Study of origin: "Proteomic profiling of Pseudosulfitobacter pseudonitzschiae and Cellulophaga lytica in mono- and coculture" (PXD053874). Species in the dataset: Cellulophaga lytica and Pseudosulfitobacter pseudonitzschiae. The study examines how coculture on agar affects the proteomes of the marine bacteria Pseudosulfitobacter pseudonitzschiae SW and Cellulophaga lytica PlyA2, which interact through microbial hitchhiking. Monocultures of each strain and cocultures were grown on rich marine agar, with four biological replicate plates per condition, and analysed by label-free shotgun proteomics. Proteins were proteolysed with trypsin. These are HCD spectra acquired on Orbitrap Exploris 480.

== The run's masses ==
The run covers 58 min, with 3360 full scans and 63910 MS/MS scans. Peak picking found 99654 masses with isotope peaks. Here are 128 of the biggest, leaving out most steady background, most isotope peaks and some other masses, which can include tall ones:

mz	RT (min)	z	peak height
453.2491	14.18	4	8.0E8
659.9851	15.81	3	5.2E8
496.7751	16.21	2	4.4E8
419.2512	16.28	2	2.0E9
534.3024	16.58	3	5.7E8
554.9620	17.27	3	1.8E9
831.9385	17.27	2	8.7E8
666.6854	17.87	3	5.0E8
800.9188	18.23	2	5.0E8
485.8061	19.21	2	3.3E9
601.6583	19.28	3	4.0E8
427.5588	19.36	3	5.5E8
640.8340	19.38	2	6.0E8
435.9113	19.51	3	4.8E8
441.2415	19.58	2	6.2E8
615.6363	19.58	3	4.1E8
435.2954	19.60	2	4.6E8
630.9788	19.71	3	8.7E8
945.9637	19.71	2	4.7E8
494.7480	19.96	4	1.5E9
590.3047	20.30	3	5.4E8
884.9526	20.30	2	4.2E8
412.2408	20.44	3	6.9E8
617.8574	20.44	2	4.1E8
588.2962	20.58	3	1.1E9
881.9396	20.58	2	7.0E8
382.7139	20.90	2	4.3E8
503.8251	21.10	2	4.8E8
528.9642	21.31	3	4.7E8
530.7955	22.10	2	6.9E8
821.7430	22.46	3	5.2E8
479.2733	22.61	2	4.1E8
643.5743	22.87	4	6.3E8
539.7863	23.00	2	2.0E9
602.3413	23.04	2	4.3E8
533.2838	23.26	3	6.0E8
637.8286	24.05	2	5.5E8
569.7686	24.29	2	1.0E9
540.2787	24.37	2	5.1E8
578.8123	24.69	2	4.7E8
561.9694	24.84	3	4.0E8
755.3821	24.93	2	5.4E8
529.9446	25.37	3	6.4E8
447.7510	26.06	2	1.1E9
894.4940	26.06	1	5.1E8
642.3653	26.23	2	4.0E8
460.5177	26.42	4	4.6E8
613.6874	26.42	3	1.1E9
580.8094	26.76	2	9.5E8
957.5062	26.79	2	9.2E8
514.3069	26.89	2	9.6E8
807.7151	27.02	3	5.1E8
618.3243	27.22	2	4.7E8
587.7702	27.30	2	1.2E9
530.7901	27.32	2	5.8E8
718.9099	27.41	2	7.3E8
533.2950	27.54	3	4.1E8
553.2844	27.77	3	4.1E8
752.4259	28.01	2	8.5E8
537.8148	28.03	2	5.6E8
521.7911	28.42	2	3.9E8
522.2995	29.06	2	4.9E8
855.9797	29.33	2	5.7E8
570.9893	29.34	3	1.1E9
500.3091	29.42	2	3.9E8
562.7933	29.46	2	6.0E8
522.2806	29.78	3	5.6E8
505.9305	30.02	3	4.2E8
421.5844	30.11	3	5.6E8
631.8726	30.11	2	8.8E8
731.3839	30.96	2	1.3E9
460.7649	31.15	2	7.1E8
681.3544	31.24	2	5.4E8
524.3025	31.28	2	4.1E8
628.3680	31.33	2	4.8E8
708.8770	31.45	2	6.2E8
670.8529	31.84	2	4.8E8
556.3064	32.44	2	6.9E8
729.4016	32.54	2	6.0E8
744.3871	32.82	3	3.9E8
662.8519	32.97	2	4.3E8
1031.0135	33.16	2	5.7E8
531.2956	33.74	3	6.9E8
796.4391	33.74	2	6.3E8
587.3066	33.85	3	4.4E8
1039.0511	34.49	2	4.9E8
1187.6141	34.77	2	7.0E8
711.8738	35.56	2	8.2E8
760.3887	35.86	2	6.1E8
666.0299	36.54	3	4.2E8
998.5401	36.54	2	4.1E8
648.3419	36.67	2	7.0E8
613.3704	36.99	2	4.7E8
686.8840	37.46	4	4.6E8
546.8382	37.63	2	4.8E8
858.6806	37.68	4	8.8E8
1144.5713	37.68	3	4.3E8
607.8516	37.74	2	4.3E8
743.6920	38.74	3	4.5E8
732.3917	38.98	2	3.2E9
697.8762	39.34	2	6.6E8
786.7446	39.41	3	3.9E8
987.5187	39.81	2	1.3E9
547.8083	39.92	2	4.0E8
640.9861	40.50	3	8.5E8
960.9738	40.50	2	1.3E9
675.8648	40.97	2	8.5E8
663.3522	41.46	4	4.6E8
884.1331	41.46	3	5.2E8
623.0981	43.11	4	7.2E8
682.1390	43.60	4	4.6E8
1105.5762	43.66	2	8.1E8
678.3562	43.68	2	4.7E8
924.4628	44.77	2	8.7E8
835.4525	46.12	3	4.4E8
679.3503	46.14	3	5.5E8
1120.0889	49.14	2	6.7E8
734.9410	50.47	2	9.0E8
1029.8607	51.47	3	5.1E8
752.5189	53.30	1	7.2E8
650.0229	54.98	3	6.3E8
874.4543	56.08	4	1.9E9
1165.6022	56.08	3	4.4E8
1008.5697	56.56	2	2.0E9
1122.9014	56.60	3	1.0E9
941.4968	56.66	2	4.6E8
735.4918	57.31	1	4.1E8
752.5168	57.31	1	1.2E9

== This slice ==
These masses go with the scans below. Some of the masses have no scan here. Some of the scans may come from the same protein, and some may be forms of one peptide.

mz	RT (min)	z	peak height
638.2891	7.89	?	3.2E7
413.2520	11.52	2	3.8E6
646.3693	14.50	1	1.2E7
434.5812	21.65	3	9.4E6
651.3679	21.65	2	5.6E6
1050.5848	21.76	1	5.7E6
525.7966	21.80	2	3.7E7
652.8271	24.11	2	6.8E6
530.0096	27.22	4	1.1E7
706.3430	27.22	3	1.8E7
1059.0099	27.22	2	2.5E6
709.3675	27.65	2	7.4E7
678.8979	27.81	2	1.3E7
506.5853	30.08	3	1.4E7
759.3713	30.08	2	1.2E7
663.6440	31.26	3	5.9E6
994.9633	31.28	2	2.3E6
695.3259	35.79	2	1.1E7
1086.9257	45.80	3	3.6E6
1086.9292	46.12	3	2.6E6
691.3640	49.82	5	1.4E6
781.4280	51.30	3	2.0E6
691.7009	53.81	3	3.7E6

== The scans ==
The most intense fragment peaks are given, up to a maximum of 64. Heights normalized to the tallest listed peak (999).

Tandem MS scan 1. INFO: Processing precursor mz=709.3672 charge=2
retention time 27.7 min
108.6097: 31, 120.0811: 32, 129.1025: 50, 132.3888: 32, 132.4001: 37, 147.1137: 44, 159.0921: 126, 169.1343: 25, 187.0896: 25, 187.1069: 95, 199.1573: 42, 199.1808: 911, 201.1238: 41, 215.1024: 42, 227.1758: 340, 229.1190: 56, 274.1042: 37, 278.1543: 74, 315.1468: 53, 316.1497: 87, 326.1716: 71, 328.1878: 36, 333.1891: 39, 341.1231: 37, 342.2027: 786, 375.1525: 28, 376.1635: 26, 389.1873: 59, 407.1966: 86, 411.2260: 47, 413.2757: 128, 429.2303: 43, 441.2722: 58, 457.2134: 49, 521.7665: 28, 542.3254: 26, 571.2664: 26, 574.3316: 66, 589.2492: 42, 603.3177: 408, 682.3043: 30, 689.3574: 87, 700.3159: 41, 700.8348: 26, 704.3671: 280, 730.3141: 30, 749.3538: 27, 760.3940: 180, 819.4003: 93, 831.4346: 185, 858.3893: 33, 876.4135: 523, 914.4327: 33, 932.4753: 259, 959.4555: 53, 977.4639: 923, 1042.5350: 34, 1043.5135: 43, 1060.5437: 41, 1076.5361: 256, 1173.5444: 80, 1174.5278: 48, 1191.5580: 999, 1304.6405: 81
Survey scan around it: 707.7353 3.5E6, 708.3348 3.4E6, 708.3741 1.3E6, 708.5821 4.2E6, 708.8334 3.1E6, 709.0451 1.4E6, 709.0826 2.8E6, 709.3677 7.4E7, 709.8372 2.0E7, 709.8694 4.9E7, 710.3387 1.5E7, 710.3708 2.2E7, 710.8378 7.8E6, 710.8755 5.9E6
Likeliest peptide: IIDVTGDTPVEMK 0.99
Protein: 2,3,4,5-tetrahydropyridine-2,6-dicarboxylate N-succinyltransferase (Celly_0077, F0RFH0)
Peaks accounted for:
147.1137: y1
278.1543: y2
407.1966: y3
603.3177: y5
704.3671: y6
819.4003: y7
876.4135: y8
977.4639: y9
1076.5361: y10
1191.5580: y11
1304.6405: y12
227.1758: b2
342.2027: b3
441.2722: b4
542.3254: b5
129.1025: y1-H2O
389.1873: y3-H2O
959.4555: y9-H2O
1173.5444: y11-H2O
1174.5278: y11-NH3
199.1808: a2
413.2757: a4
187.1069: DV-CO internal
201.1238: VT internal
215.1024: DV internal
229.1190: ID internal
274.1042: TGD internal
316.1497: DVT internal
326.1716: PVE internal
328.1878: IDV internal
375.1525: TGDT internal
457.2134: PVEM internal
Likely interfering peptide: GDWQTAADAAVSAR (2+), giving y3 333.1891, y6 574.3316, y7 689.3574, b7 730.3141, y8 760.3940, y9 831.4346, y11 1060.5437

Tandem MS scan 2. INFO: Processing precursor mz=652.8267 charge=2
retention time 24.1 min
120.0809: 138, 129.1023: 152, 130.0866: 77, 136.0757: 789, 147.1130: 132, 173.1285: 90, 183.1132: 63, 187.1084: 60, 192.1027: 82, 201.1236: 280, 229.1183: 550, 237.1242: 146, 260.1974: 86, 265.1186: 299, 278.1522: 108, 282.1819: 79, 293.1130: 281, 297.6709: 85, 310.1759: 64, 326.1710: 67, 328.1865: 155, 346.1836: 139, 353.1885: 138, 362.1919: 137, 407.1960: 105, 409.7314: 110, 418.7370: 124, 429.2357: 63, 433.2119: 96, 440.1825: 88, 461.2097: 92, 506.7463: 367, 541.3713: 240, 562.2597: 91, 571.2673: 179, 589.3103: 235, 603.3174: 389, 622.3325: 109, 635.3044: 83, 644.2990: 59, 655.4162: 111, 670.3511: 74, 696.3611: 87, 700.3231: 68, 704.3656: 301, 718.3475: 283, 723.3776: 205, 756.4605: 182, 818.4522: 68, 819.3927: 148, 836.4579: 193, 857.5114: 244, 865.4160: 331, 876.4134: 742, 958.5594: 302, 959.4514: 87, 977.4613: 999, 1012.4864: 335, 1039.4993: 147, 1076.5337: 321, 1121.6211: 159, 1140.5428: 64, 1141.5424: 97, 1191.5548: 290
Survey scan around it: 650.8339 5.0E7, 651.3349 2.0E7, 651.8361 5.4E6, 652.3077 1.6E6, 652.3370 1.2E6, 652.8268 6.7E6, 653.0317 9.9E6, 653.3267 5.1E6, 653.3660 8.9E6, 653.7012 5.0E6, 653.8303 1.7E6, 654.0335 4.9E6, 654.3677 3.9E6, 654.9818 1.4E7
Against scan 1, the neutral mass is about 113.08 Da lighter. Recurring here: scan 1's y3, y5, y6, y7, y8, y9, y10 and y11. Shifted by that mass: scan 1's b3 to 229.1183 (b2 here), b4 to 328.1865 (b3 here), b5 to 429.2357 (b4 here).
Likeliest peptide: IDVTGDTPVEMK 0.99
Protein: 2,3,4,5-tetrahydropyridine-2,6-dicarboxylate N-succinyltransferase (Celly_0077, F0RFH0)
Peaks accounted for:
147.1130: y1
278.1522: y2
407.1960: y3
603.3174: y5
704.3656: y6
819.3927: y7
876.4134: y8
977.4613: y9
1076.5337: y10
1191.5548: y11
229.1183: b2
328.1865: b3
429.2357: b4
129.1023: y1-H2O
130.0866: y1-NH3
959.4514: y9-H2O
310.1759: b3-H2O
201.1236: a2
326.1710: PVE internal

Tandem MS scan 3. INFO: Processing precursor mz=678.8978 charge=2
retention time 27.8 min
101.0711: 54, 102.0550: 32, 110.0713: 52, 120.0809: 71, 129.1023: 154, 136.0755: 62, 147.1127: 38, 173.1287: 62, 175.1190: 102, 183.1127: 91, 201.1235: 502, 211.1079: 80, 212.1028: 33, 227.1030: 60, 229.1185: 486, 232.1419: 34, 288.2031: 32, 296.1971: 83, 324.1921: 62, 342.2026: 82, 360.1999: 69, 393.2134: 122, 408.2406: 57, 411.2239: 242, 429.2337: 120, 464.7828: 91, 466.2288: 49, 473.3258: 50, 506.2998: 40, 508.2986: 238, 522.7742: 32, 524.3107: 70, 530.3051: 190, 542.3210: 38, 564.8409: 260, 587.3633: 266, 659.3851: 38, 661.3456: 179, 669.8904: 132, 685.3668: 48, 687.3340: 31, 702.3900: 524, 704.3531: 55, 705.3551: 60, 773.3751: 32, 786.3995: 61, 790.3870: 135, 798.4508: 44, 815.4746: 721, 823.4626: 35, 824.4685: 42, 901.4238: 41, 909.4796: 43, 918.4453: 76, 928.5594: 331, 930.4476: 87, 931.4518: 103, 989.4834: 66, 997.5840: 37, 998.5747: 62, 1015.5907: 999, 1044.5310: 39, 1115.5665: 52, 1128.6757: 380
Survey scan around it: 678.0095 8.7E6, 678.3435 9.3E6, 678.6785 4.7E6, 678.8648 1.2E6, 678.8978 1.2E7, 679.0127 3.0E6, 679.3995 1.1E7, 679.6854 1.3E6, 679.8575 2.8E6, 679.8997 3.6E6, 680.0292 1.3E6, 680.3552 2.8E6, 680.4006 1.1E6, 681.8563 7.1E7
Likeliest peptide: EVISLIDNGKLR 0.99
Protein: 2,3,4,5-tetrahydropyridine-2,6-dicarboxylate N-succinyltransferase (Celly_0077, F0RFH0)
Peaks accounted for:
175.1190: y1
288.2031: y2
587.3633: y5
702.3900: y6
815.4746: y7
408.2406: y7²⁺
928.5594: y8
464.7828: y8²⁺
1015.5907: y9
508.2986: y9²⁺
1128.6757: y10
564.8409: y10²⁺
229.1185: b2
342.2026: b3
429.2337: b4
542.3210: b5
685.3668: y6-NH3
798.4508: y7-NH3
997.5840: y9-H2O
211.1079: b2-H2O
324.1921: b3-H2O
411.2239: b4-H2O
524.3107: b5-H2O
102.0550: a1
201.1235: a2
669.8904: precursor-H2O²⁺
Likely interfering peptide: KHFQYPEIAQEMGIQGR (3+), giving y2 232.1419, y3 360.1999, y5 530.3051, y6 661.3456, b5 704.3531, y7 790.3870, y8 918.4453, b7 930.4476, y9 989.4834

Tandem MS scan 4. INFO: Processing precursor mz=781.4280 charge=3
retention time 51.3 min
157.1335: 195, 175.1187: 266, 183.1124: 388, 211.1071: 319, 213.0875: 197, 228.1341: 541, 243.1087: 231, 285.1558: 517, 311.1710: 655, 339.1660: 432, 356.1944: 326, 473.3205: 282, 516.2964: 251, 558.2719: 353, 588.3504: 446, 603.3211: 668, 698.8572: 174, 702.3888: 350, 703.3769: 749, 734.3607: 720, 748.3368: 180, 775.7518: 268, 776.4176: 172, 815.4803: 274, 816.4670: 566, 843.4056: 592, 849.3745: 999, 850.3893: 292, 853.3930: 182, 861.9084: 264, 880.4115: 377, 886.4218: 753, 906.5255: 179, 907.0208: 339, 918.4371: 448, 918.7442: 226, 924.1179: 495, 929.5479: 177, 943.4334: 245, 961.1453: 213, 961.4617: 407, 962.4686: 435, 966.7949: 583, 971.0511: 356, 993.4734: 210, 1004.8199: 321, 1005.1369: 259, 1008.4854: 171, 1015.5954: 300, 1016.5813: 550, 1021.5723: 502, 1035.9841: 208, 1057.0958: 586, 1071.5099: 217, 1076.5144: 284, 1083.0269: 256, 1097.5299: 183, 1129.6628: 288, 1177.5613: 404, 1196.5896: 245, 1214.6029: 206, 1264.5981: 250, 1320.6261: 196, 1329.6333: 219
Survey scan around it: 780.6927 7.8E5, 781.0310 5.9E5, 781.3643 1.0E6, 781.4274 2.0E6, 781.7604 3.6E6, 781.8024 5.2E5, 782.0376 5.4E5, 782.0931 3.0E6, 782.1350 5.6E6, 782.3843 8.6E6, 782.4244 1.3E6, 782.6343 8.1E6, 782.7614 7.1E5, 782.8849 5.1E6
Relative to scan 3, the neutral mass is about 985.48 Da heavier. Shared peaks include scan 3's y1, y6, y7 and y9. Moved by the same mass: scan 3's b2 to 1214.6029 (b11 here).
Likeliest peptide: ETATQDAIREVISLIDNGKLR 0.90
Protein: 2,3,4,5-tetrahydropyridine-2,6-dicarboxylate N-succinyltransferase (Celly_0077, F0RFH0)
Peaks accounted for:
175.1187: y1
473.3205: y4
702.3888: y6
815.4803: y7
1015.5954: y9
906.5255: y16²⁺
558.2719: b10²⁺
1214.6029: b11
213.0875: b2-H2O
1097.5299: b10-H2O
1196.5896: b11-H2O
698.8572: b13-H2O²⁺
775.7518: precursor-NH3³⁺
907.0208: y16²⁺ 13C

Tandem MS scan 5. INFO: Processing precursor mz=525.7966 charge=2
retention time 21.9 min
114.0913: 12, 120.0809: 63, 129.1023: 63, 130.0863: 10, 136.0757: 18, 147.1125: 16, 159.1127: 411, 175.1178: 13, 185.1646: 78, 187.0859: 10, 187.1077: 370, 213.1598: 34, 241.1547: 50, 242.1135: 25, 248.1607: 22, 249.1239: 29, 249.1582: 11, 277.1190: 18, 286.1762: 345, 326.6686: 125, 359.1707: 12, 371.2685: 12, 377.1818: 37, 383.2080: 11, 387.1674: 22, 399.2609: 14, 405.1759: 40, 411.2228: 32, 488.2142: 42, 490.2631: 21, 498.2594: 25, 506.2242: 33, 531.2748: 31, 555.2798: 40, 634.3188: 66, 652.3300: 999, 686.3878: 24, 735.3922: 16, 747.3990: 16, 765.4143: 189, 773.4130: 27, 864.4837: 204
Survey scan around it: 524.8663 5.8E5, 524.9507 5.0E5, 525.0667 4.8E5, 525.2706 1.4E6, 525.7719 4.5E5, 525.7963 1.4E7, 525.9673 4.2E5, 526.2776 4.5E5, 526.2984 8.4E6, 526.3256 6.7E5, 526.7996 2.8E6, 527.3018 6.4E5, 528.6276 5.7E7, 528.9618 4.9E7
Likeliest peptide: SVVIPGSYTK 0.99
Protein: 2,3,4,5-tetrahydropyridine-2,6-dicarboxylate N-succinyltransferase (Celly_0077, F0RFH0)
Peaks accounted for:
147.1125: y1
248.1607: y2
411.2228: y3
498.2594: y4
555.2798: y5
652.3300: y6
326.6686: y6²⁺
765.4143: y7
383.2080: y7²⁺
864.4837: y8
187.1077: b2
286.1762: b3
399.2609: b4
129.1023: y1-H2O
130.0863: y1-NH3
634.3188: y6-H2O
747.3990: y7-H2O
159.1127: a2
371.2685: a4
185.1646: VI-CO internal
213.1598: VI internal
242.1135: PGS internal
405.1759: PGSY internal
506.2242: PGSYT internal
136.0757: Y immonium

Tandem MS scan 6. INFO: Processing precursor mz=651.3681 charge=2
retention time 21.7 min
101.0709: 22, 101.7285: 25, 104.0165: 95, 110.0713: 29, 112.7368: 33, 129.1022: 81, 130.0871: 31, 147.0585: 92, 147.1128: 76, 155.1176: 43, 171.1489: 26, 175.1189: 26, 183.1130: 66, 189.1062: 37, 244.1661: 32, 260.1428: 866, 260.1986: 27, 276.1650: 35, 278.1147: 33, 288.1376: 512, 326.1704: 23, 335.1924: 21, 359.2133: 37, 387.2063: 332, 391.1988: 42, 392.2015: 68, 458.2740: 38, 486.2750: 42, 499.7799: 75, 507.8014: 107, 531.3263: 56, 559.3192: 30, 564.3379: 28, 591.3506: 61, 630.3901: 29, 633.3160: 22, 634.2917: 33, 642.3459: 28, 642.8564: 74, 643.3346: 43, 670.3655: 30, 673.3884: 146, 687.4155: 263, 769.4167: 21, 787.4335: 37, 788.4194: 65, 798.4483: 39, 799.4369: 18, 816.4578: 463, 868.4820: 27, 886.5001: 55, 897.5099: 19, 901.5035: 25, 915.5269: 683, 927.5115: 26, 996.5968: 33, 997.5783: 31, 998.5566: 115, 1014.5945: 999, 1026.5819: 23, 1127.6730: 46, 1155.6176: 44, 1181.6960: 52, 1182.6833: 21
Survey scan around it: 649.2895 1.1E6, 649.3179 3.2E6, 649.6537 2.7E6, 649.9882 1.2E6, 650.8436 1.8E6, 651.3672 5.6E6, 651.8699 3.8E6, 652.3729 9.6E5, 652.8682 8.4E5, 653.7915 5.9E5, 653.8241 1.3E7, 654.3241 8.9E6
Likeliest peptide: C[+71.0371]IVVEGVRVEK 0.90
Protein: 2,3,4,5-tetrahydropyridine-2,6-dicarboxylate N-succinyltransferase (Celly_0077, F0RFH0)
Peaks accounted for:
147.1128: y1
531.3263: y4
630.3901: y5
687.4155: y6
816.4578: y7
915.5269: y8
1014.5945: y9
507.8014: y9²⁺
1127.6730: y10
564.3379: y10²⁺
288.1376: b2
387.2063: b3
486.2750: b4
927.5115: b8
1026.5819: b9
1155.6176: b10
129.1022: y1-H2O
130.0871: y1-NH3
798.4483: y7-H2O
799.4369: y7-NH3
897.5099: y8-H2O
147.0585: a1
260.1428: a2
359.2133: a3
642.8564: precursor-NH3²⁺

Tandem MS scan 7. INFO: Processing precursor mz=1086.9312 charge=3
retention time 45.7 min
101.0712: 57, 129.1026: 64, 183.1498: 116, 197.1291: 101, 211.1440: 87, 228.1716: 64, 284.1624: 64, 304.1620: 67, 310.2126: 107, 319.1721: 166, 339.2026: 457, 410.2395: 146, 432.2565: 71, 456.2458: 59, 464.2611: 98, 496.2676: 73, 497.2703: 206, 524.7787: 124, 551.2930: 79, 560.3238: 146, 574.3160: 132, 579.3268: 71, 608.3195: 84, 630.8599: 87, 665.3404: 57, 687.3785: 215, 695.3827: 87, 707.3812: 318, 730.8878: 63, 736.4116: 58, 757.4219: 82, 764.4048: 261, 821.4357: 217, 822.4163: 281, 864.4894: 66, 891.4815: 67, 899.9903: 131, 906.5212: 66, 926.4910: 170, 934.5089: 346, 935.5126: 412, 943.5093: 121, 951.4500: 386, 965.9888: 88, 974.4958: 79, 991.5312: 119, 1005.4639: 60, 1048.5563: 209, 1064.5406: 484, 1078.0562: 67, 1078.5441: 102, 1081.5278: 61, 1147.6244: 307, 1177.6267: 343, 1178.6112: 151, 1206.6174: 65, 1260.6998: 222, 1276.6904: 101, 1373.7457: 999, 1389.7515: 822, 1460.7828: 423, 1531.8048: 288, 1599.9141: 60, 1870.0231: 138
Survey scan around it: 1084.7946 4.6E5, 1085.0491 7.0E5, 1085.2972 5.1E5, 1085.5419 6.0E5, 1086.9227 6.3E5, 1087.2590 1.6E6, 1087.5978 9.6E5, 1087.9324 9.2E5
Likeliest peptide: NVHLSGGVGIGGVLEPLQASPVIIEDGAFIGSR 0.90
Protein: 2,3,4,5-tetrahydropyridine-2,6-dicarboxylate N-succinyltransferase (Celly_0077, F0RFH0)
Peaks accounted for:
319.1721: y3
432.2565: y4
579.3268: y5
707.3812: y7
822.4163: y8
951.4500: y9
1064.5406: y10
1177.6267: y11
1276.6904: y12
1373.7457: y13
687.3785: y13²⁺
1460.7828: y14
730.8878: y14²⁺
1531.8048: y15
1870.0231: y18
935.5126: y18²⁺
464.2611: b4
551.2930: b5
608.3195: b6
665.3404: b7
764.4048: b8
821.4357: b9
934.5089: b10
991.5312: b11
496.2676: b11²⁺
1048.5563: b12
524.7787: b12²⁺
1147.6244: b13
574.3160: b13²⁺
1260.6998: b14
630.8599: b14²⁺
1389.7515: b15
695.3827: b15²⁺
1599.9141: b17
864.4894: b18²⁺
899.9903: b19²⁺
943.5093: b20²⁺
926.4910: y18-H2O²⁺
974.4958: b11-NH3
891.4815: b19-NH3²⁺
736.4116: a8
906.5212: a10
183.1498: PL-CO internal
197.1291: PV internal
211.1440: PL internal
284.1624: SPV internal
310.2126: PVI internal
339.2026: PLQ internal
410.2395: PLQA internal
497.2703: PLQAS internal
101.0712: Q immonium

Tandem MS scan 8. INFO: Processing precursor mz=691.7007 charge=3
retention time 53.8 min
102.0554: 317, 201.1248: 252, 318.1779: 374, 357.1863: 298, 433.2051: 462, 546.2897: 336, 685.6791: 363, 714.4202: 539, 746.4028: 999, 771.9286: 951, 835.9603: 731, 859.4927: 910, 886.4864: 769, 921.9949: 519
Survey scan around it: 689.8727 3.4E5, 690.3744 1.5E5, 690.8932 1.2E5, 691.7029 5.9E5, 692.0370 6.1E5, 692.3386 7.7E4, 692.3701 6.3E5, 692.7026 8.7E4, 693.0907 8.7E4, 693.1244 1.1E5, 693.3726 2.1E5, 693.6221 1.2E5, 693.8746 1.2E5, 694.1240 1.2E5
Against scan 4, this peptide measures about 269.18 Da lighter. Shifted by that mass, divided by the ion's charge: scan 4's y6 to 433.2051 (y4 here), y7 to 546.2897 (y5 here), y9 to 746.4028 (y7 here), y16²⁺ to 771.9286 (y14²⁺ here).
Likeliest peptide: ETATQDAIREVISLIDNGK 0.99
Protein: 2,3,4,5-tetrahydropyridine-2,6-dicarboxylate N-succinyltransferase (Celly_0077, F0RFH0)
Peaks accounted for:
318.1779: y3
433.2051: y4
546.2897: y5
746.4028: y7
859.4927: y8
714.4202: y13²⁺
771.9286: y14²⁺
835.9603: y15²⁺
886.4864: y16²⁺
921.9949: y17²⁺
102.0554: a1
201.1248: IS internal

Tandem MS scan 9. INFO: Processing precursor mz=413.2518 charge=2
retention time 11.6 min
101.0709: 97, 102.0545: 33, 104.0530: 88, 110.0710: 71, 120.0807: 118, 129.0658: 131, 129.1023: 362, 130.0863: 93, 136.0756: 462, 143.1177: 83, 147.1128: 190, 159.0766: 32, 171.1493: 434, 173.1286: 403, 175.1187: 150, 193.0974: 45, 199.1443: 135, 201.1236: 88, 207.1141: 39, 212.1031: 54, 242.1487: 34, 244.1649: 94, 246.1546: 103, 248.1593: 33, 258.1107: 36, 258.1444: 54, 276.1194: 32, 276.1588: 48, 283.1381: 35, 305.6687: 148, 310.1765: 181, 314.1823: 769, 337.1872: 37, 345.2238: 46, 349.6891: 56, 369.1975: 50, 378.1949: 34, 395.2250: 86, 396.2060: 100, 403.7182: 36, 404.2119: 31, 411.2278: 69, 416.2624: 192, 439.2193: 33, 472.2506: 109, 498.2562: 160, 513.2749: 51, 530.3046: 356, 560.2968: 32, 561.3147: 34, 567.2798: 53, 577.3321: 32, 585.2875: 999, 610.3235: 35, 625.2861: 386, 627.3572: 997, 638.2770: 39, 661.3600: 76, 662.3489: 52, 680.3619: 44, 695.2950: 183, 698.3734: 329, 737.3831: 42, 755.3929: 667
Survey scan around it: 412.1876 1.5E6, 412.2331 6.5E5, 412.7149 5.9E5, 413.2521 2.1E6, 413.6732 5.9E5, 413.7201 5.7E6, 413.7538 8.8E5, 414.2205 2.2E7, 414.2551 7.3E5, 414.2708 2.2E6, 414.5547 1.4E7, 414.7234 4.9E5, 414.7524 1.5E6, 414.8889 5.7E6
Likeliest peptide: VVPNAVAR 0.99
Protein: 2,3,4,5-tetrahydropyridine-2,6-dicarboxylate N-succinyltransferase (Celly_0077, F0RFH0)
Peaks accounted for:
175.1187: y1
246.1546: y2
345.2238: y3
416.2624: y4
530.3046: y5
627.3572: y6
314.1823: y6²⁺
199.1443: b2
513.2749: y5-NH3
305.6687: y6-NH3²⁺
171.1493: a2
283.1381: PNA internal
Likely interfering peptide: AGLSSTYK (2+), giving b2 129.0658, y1 147.1128, b3 242.1487, y2 310.1765, y4 498.2562, y5 585.2875, y6 698.3734, y7 755.3929

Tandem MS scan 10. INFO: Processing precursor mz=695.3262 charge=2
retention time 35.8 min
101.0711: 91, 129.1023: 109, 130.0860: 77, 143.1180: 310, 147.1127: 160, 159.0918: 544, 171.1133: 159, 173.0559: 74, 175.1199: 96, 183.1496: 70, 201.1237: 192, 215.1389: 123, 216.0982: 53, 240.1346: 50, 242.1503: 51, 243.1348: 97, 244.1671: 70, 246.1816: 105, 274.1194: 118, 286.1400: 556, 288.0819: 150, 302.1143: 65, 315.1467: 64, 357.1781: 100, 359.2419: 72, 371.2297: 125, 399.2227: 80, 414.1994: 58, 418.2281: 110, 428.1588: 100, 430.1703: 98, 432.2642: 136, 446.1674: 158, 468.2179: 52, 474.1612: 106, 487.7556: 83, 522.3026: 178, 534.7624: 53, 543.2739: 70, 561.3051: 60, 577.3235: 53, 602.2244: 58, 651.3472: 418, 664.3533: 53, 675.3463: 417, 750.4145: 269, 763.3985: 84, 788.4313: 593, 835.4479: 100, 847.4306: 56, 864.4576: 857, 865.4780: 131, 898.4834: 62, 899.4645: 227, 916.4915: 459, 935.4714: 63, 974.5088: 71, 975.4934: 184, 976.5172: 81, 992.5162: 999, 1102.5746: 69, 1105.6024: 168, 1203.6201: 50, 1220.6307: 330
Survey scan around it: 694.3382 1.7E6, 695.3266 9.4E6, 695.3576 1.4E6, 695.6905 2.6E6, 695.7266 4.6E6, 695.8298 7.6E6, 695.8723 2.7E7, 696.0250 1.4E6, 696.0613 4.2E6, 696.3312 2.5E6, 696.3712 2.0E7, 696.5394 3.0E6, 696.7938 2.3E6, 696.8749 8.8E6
Likeliest peptide: GDDWQINEWVK 0.99
Protein: 2,3,4,5-tetrahydropyridine-2,6-dicarboxylate N-succinyltransferase (Celly_0077, F0RFH0)
Peaks accounted for:
147.1127: y1
246.1816: y2
432.2642: y3
561.3051: y4
675.3463: y5
788.4313: y6
916.4915: y7
1102.5746: y8
173.0559: b2
288.0819: b3
474.1612: b4
602.2244: b5
129.1023: y1-H2O
130.0860: y1-NH3
898.4834: y7-H2O
899.4645: y7-NH3
543.2739: y8-NH3²⁺
446.1674: a4
357.1781: INE internal
430.1703: DWQ internal
101.0711: Q immonium
159.0918: W immonium
Likely interfering peptide: GIDIQNVEYALR (2+), giving b2 171.1133, y1 175.1199, b3 286.1400, y3 359.2419, b4 399.2227, y4 522.3026, y5 651.3472, y6 750.4145, y7 864.4576, y8 992.5162, y9 1105.6024, y10 1220.6307

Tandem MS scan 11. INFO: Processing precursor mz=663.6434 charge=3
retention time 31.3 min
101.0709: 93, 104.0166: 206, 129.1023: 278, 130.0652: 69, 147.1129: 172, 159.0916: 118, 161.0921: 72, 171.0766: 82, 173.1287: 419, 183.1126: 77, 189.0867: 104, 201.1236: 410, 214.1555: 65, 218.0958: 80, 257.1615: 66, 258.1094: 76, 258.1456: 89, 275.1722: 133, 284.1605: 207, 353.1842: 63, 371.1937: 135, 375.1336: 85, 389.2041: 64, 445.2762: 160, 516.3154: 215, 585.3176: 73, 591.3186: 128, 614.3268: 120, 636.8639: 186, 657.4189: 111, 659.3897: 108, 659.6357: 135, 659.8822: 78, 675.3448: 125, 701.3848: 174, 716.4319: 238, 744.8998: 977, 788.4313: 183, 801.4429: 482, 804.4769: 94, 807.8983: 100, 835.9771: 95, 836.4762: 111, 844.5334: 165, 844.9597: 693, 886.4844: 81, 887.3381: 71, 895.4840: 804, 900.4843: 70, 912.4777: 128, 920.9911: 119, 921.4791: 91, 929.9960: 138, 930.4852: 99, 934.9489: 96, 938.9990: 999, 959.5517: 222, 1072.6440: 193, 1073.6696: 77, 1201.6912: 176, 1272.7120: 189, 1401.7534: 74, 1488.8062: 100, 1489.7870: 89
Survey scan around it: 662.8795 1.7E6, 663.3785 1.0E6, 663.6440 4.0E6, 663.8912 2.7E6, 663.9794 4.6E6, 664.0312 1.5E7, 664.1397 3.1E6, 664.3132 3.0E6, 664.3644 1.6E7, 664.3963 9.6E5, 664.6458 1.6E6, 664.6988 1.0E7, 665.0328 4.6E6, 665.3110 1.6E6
Compared with scan 10, the neutral mass is about 599.27 Da heavier. The peaks in common include scan 10's y1, y5 and y6.
Likeliest peptide: C[+71.0371]AEPKGDDWQINEWVK 0.90
Protein: 2,3,4,5-tetrahydropyridine-2,6-dicarboxylate N-succinyltransferase (Celly_0077, F0RFH0)
Peaks accounted for:
147.1129: y1
675.3448: y5
788.4313: y6
807.8983: y13²⁺
375.1336: b3
129.1023: y1-H2O
218.0958: a2
101.0709: Q immonium
159.0916: W immonium
Likely interfering peptide: ISTSLSEAELDKSIAGLQK (3+), giving b2 201.1236, y2 275.1722, b4 389.2041, y4 445.2762, y5 516.3154, y7 716.4319, y9 959.5517, y10 1072.6440, y12 1272.7120, y13 1401.7534

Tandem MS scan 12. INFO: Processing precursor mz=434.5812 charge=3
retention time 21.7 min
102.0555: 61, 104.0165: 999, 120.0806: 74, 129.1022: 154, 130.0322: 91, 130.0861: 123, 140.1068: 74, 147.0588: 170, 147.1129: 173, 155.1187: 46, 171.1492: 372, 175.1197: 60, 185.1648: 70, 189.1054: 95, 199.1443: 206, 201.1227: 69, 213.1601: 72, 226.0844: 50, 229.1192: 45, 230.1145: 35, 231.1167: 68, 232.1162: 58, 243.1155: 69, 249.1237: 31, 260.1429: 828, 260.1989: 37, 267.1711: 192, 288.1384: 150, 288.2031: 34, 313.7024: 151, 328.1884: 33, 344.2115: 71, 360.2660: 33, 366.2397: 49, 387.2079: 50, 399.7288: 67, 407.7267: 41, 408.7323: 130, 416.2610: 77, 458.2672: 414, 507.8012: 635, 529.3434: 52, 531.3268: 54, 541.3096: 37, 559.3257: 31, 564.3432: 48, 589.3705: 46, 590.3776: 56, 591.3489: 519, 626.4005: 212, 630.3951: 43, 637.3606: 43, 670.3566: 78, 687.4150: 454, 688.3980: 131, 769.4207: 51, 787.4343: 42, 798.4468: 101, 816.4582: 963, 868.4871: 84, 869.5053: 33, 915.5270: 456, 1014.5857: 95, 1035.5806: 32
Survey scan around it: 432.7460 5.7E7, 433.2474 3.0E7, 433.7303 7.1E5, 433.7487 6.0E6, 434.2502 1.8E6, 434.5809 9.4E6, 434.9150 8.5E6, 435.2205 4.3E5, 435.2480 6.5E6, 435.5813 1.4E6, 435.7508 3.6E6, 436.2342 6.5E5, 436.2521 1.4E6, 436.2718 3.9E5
Same neutral mass as scan 6, in a different charge state and at about the same time. The peaks in common include that scan's y1, y4, y5, y6, y7, y8, y9²⁺ and y10²⁺.
Likeliest peptide: C[+71.0371]IVVEGVRVEK 0.90
Protein: 2,3,4,5-tetrahydropyridine-2,6-dicarboxylate N-succinyltransferase (Celly_0077, F0RFH0)
Peaks accounted for:
147.1129: y1
531.3268: y4
630.3951: y5
687.4150: y6
344.2115: y6²⁺
816.4582: y7
408.7323: y7²⁺
915.5270: y8
458.2672: y8²⁺
507.8012: y9²⁺
564.3432: y10²⁺
288.1384: b2
387.2079: b3
129.1022: y1-H2O
130.0861: y1-NH3
798.4468: y7-H2O
399.7288: y7-H2O²⁺
147.0588: a1
260.1429: a2
171.1492: VV-CO internal
185.1648: IV-CO internal
199.1443: VV internal
201.1227: VE-CO internal
213.1601: IV internal
229.1192: VE internal
328.1884: VVE internal
102.0555: E immonium

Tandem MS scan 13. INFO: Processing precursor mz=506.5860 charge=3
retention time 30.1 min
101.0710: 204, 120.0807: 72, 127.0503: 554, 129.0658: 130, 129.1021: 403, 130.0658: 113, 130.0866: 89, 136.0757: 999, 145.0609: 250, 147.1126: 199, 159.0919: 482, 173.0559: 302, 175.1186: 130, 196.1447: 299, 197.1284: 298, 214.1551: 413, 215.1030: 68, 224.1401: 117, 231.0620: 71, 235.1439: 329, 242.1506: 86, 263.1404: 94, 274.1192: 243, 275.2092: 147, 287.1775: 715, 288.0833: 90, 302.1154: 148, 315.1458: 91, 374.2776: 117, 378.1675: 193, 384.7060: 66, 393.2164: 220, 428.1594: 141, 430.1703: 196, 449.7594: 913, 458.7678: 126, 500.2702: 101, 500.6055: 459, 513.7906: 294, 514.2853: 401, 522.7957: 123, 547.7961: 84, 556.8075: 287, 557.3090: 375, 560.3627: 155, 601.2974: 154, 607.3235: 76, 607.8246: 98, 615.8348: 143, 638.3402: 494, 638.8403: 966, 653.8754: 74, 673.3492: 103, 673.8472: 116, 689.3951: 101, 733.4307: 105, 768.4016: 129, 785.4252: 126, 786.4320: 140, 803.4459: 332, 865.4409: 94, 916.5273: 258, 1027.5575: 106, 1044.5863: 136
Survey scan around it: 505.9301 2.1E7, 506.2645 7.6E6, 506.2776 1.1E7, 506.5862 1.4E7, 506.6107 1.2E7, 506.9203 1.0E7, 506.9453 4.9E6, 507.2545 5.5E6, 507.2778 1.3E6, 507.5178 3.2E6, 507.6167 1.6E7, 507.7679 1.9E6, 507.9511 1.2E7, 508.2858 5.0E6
Relative to scan 10, the neutral mass is about 128.10 Da heavier. Recurring here: scan 10's b2, b3 and y1. Moved by the same mass: that scan's y2 to 374.2776 (y3 here), y3 to 560.3627 (y4 here), y4 to 689.3951 (y5 here), y5 to 803.4459 (y6 here), y6 to 916.5273 (y7 here).
Likeliest peptide: GDDWQINEWVKK 0.99
Protein: 2,3,4,5-tetrahydropyridine-2,6-dicarboxylate N-succinyltransferase (Celly_0077, F0RFH0)
Peaks accounted for:
147.1126: y1
275.2092: y2
374.2776: y3
560.3627: y4
689.3951: y5
803.4459: y6
916.5273: y7
458.7678: y7²⁺
1044.5863: y8
522.7957: y8²⁺
615.8348: y9²⁺
673.3492: y10²⁺
173.0559: b2
288.0833: b3
129.1021: y1-H2O
130.0866: y1-NH3
785.4252: y6-H2O
393.2164: y6-H2O²⁺
449.7594: y7-H2O²⁺
1027.5575: y8-NH3
513.7906: y8-H2O²⁺
514.2853: y8-NH3²⁺
607.3235: y9-NH3²⁺
145.0609: a2
430.1703: DWQ internal
101.0710: Q immonium
159.0919: W immonium
607.8246: y9-NH3²⁺ 13C
673.8472: y10²⁺ 13C

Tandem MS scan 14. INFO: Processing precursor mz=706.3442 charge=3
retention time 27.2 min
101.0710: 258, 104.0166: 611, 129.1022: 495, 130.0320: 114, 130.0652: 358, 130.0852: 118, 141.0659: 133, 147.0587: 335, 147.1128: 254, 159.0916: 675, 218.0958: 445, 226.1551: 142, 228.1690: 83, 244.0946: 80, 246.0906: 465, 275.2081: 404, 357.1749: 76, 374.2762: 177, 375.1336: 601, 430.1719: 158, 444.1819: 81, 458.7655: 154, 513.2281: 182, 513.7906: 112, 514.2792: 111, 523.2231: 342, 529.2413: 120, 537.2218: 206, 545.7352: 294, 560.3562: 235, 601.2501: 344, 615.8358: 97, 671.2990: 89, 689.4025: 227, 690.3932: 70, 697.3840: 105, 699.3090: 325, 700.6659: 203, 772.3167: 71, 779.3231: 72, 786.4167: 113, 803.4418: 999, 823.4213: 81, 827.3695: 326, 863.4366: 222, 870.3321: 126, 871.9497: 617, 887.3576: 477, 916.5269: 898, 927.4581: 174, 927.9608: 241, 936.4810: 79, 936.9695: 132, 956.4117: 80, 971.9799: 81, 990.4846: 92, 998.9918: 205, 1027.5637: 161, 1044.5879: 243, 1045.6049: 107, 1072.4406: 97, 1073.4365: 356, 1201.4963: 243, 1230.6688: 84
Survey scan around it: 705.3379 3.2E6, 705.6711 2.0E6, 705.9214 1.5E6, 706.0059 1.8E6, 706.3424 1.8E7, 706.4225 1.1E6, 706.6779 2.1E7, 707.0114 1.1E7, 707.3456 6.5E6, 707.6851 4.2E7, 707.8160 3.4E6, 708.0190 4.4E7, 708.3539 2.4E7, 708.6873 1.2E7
Against scan 11, the neutral mass is about 128.10 Da heavier. Recurring here: that scan's b3 and y1. Shifted by that mass, divided by the ion's charge: that scan's y5 to 803.4418 (y6 here), y6 to 916.5269 (y7 here), y13²⁺ to 871.9497 (y14²⁺ here).
Likeliest peptide: C[+71.0371]AEPKGDDWQINEWVKK 0.90
Protein: 2,3,4,5-tetrahydropyridine-2,6-dicarboxylate N-succinyltransferase (Celly_0077, F0RFH0)
Peaks accounted for:
147.1128: y1
275.2081: y2
374.2762: y3
560.3562: y4
689.4025: y5
803.4418: y6
916.5269: y7
458.7655: y7²⁺
1044.5879: y8
1230.6688: y9
615.8358: y9²⁺
823.4213: y13²⁺
871.9497: y14²⁺
971.9799: y16²⁺
246.0906: b2
375.1336: b3
887.3576: b8
444.1819: b8²⁺
1073.4365: b9
537.2218: b9²⁺
1201.4963: b10
601.2501: b10²⁺
129.1022: y1-H2O
130.0852: y1-NH3
786.4167: y6-NH3
1027.5637: y8-NH3
513.7906: y8-H2O²⁺
514.2792: y8-NH3²⁺
863.4366: y14-NH3²⁺
927.4581: y15-H2O²⁺
927.9608: y15-NH3²⁺
870.3321: b8-NH3
147.0587: a1
218.0958: a2
700.6659: precursor-NH3³⁺
226.1551: PK internal
228.1690: VK internal
244.0946: NE internal
357.1749: INE internal
430.1719: DWQ internal
513.2281: PKGDD internal
529.2413: NEWV internal
699.3090: PKGDDW internal
101.0710: Q immonium
159.0916: W immonium

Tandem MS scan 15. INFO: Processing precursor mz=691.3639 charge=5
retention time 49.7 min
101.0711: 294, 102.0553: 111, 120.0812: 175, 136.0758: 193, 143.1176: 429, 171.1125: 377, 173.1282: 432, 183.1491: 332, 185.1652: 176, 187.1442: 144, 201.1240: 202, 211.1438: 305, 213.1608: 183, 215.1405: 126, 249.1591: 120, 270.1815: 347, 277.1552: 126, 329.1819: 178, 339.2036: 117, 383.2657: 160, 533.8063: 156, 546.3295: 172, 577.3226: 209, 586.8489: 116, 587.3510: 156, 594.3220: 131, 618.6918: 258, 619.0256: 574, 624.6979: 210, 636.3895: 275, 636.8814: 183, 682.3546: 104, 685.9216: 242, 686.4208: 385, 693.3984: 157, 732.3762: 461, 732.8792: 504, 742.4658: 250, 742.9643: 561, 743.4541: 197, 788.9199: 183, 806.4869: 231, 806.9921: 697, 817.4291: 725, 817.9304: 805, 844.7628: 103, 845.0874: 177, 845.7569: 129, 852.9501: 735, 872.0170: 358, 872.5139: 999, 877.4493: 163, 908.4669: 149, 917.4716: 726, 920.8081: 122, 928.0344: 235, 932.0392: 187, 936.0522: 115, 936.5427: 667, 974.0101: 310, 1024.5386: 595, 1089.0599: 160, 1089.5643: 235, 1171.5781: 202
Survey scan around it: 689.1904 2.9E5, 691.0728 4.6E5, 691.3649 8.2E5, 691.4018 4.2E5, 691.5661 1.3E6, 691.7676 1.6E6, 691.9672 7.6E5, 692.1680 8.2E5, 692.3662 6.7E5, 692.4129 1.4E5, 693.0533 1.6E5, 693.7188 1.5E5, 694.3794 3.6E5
Likeliest peptide: AVVLYFPIQNMETLEAGIFEYHDKMPLKR 0.99
Protein: 2,3,4,5-tetrahydropyridine-2,6-dicarboxylate N-succinyltransferase (Celly_0077, F0RFH0)
Peaks accounted for:
594.3220: y9²⁺
732.3762: y11²⁺
788.9199: y12²⁺
817.4291: y13²⁺
852.9501: y14²⁺
917.4716: y15²⁺
974.0101: y16²⁺
1024.5386: y17²⁺
1089.0599: y18²⁺
920.8081: y23³⁺
171.1125: b2
270.1815: b3
383.2657: b4
546.3295: b5
693.3984: b6
908.4669: y15-H2O²⁺
143.1176: a2
339.2036: PIQ internal
101.0711: Q immonium
102.0553: E immonium
120.0812: F immonium
136.0758: Y immonium
732.8792: y11²⁺ 13C
817.9304: y13²⁺ 13C
1089.5643: y18²⁺ 13C

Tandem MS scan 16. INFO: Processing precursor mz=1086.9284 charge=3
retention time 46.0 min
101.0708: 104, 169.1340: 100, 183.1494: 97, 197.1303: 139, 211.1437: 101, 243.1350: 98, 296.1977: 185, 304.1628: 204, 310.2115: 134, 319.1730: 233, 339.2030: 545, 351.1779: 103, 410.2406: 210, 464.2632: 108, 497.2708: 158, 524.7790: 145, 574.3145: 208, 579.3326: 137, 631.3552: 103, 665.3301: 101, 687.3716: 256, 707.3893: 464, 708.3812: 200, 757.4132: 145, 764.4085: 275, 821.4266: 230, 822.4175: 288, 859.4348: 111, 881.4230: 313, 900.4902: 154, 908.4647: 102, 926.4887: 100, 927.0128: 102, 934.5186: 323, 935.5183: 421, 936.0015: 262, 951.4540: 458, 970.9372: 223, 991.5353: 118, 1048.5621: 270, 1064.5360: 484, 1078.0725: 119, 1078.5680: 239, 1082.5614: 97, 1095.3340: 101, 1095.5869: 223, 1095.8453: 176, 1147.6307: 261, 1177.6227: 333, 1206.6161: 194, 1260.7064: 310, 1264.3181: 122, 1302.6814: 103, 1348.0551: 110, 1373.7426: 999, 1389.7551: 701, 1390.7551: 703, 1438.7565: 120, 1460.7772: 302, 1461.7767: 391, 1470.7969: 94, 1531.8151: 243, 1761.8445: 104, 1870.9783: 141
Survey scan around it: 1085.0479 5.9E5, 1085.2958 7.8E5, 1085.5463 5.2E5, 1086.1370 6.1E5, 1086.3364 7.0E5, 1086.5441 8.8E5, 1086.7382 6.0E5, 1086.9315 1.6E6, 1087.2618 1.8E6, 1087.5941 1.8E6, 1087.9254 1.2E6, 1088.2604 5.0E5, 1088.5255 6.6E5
Same precursor as scan 7 and at about the same time. The peaks in common include scan 7's y9, y10, y11, y13, y13²⁺, y14, y15 and y18²⁺.
Likeliest peptide: NVHLSGGVGIGGVLEPLQASPVIIEDGAFIGSR 0.99
Protein: 2,3,4,5-tetrahydropyridine-2,6-dicarboxylate N-succinyltransferase (Celly_0077, F0RFH0)
Peaks accounted for:
319.1730: y3
579.3326: y5
707.3893: y7
822.4175: y8
951.4540: y9
1064.5360: y10
1177.6227: y11
1373.7426: y13
687.3716: y13²⁺
1460.7772: y14
1531.8151: y15
935.5183: y18²⁺
351.1779: b3
464.2632: b4
665.3301: b7
764.4085: b8
821.4266: b9
934.5186: b10
991.5353: b11
1048.5621: b12
524.7790: b12²⁺
1147.6307: b13
574.3145: b13²⁺
1260.7064: b14
1389.7551: b15
1470.7969: b30²⁺
757.4132: y15-H2O²⁺
1461.7767: b30-H2O²⁺
169.1340: PV-CO internal
183.1494: PL-CO internal
197.1303: PV internal
211.1437: PL internal
243.1350: LE internal
310.2115: PVI internal
339.2030: PLQ internal
410.2406: PLQA internal
497.2708: PLQAS internal
101.0708: Q immonium
1390.7551: b15 13C

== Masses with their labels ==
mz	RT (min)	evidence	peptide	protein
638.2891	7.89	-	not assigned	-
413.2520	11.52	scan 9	VVPNAVAR	2,3,4,5-tetrahydropyridine-2,6-dicarboxylate N-succinyltransferase (F0RFH0)
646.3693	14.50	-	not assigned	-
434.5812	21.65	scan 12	C[+71.0371]IVVEGVRVEK	2,3,4,5-tetrahydropyridine-2,6-dicarboxylate N-succinyltransferase (F0RFH0)
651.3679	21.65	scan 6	C[+71.0371]IVVEGVRVEK	2,3,4,5-tetrahydropyridine-2,6-dicarboxylate N-succinyltransferase (F0RFH0)
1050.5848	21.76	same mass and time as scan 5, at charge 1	SVVIPGSYTK	2,3,4,5-tetrahydropyridine-2,6-dicarboxylate N-succinyltransferase (F0RFH0)
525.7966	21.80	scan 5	SVVIPGSYTK	2,3,4,5-tetrahydropyridine-2,6-dicarboxylate N-succinyltransferase (F0RFH0)
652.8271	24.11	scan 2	IDVTGDTPVEMK	2,3,4,5-tetrahydropyridine-2,6-dicarboxylate N-succinyltransferase (F0RFH0)
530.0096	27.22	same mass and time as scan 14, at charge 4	C[+71.0371]AEPKGDDWQINEWVKK	2,3,4,5-tetrahydropyridine-2,6-dicarboxylate N-succinyltransferase (F0RFH0)
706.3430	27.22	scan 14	C[+71.0371]AEPKGDDWQINEWVKK	2,3,4,5-tetrahydropyridine-2,6-dicarboxylate N-succinyltransferase (F0RFH0)
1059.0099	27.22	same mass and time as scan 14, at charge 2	C[+71.0371]AEPKGDDWQINEWVKK	2,3,4,5-tetrahydropyridine-2,6-dicarboxylate N-succinyltransferase (F0RFH0)
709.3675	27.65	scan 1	IIDVTGDTPVEMK	2,3,4,5-tetrahydropyridine-2,6-dicarboxylate N-succinyltransferase (F0RFH0)
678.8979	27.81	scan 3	EVISLIDNGKLR	2,3,4,5-tetrahydropyridine-2,6-dicarboxylate N-succinyltransferase (F0RFH0)
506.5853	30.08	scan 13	GDDWQINEWVKK	2,3,4,5-tetrahydropyridine-2,6-dicarboxylate N-succinyltransferase (F0RFH0)
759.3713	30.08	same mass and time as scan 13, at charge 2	GDDWQINEWVKK	2,3,4,5-tetrahydropyridine-2,6-dicarboxylate N-succinyltransferase (F0RFH0)
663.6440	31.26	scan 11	C[+71.0371]AEPKGDDWQINEWVK	2,3,4,5-tetrahydropyridine-2,6-dicarboxylate N-succinyltransferase (F0RFH0)
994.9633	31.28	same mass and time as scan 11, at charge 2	C[+71.0371]AEPKGDDWQINEWVK	2,3,4,5-tetrahydropyridine-2,6-dicarboxylate N-succinyltransferase (F0RFH0)
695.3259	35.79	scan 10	GDDWQINEWVK	2,3,4,5-tetrahydropyridine-2,6-dicarboxylate N-succinyltransferase (F0RFH0)
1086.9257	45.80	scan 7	NVHLSGGVGIGGVLEPLQASPVIIEDGAFIGSR	2,3,4,5-tetrahydropyridine-2,6-dicarboxylate N-succinyltransferase (F0RFH0)
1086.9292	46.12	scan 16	NVHLSGGVGIGGVLEPLQASPVIIEDGAFIGSR	2,3,4,5-tetrahydropyridine-2,6-dicarboxylate N-succinyltransferase (F0RFH0)
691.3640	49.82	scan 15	AVVLYFPIQNMETLEAGIFEYHDKMPLKR	2,3,4,5-tetrahydropyridine-2,6-dicarboxylate N-succinyltransferase (F0RFH0)
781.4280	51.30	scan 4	ETATQDAIREVISLIDNGKLR	2,3,4,5-tetrahydropyridine-2,6-dicarboxylate N-succinyltransferase (F0RFH0)
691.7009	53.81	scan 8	ETATQDAIREVISLIDNGK	2,3,4,5-tetrahydropyridine-2,6-dicarboxylate N-succinyltransferase (F0RFH0)

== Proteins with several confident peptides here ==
- Scans 1, 2, 3, 4, 5, 6, 7, 8, 9, 10, 11, 12, 13, 14, 15 and 16: 14 peptides of 2,3,4,5-tetrahydropyridine-2,6-dicarboxylate N-succinyltransferase (Celly_0077, F0RFH0). These scans cover residues 20-86, 95-102, 145-188, 204-216 and 223-232 of its 271 residues.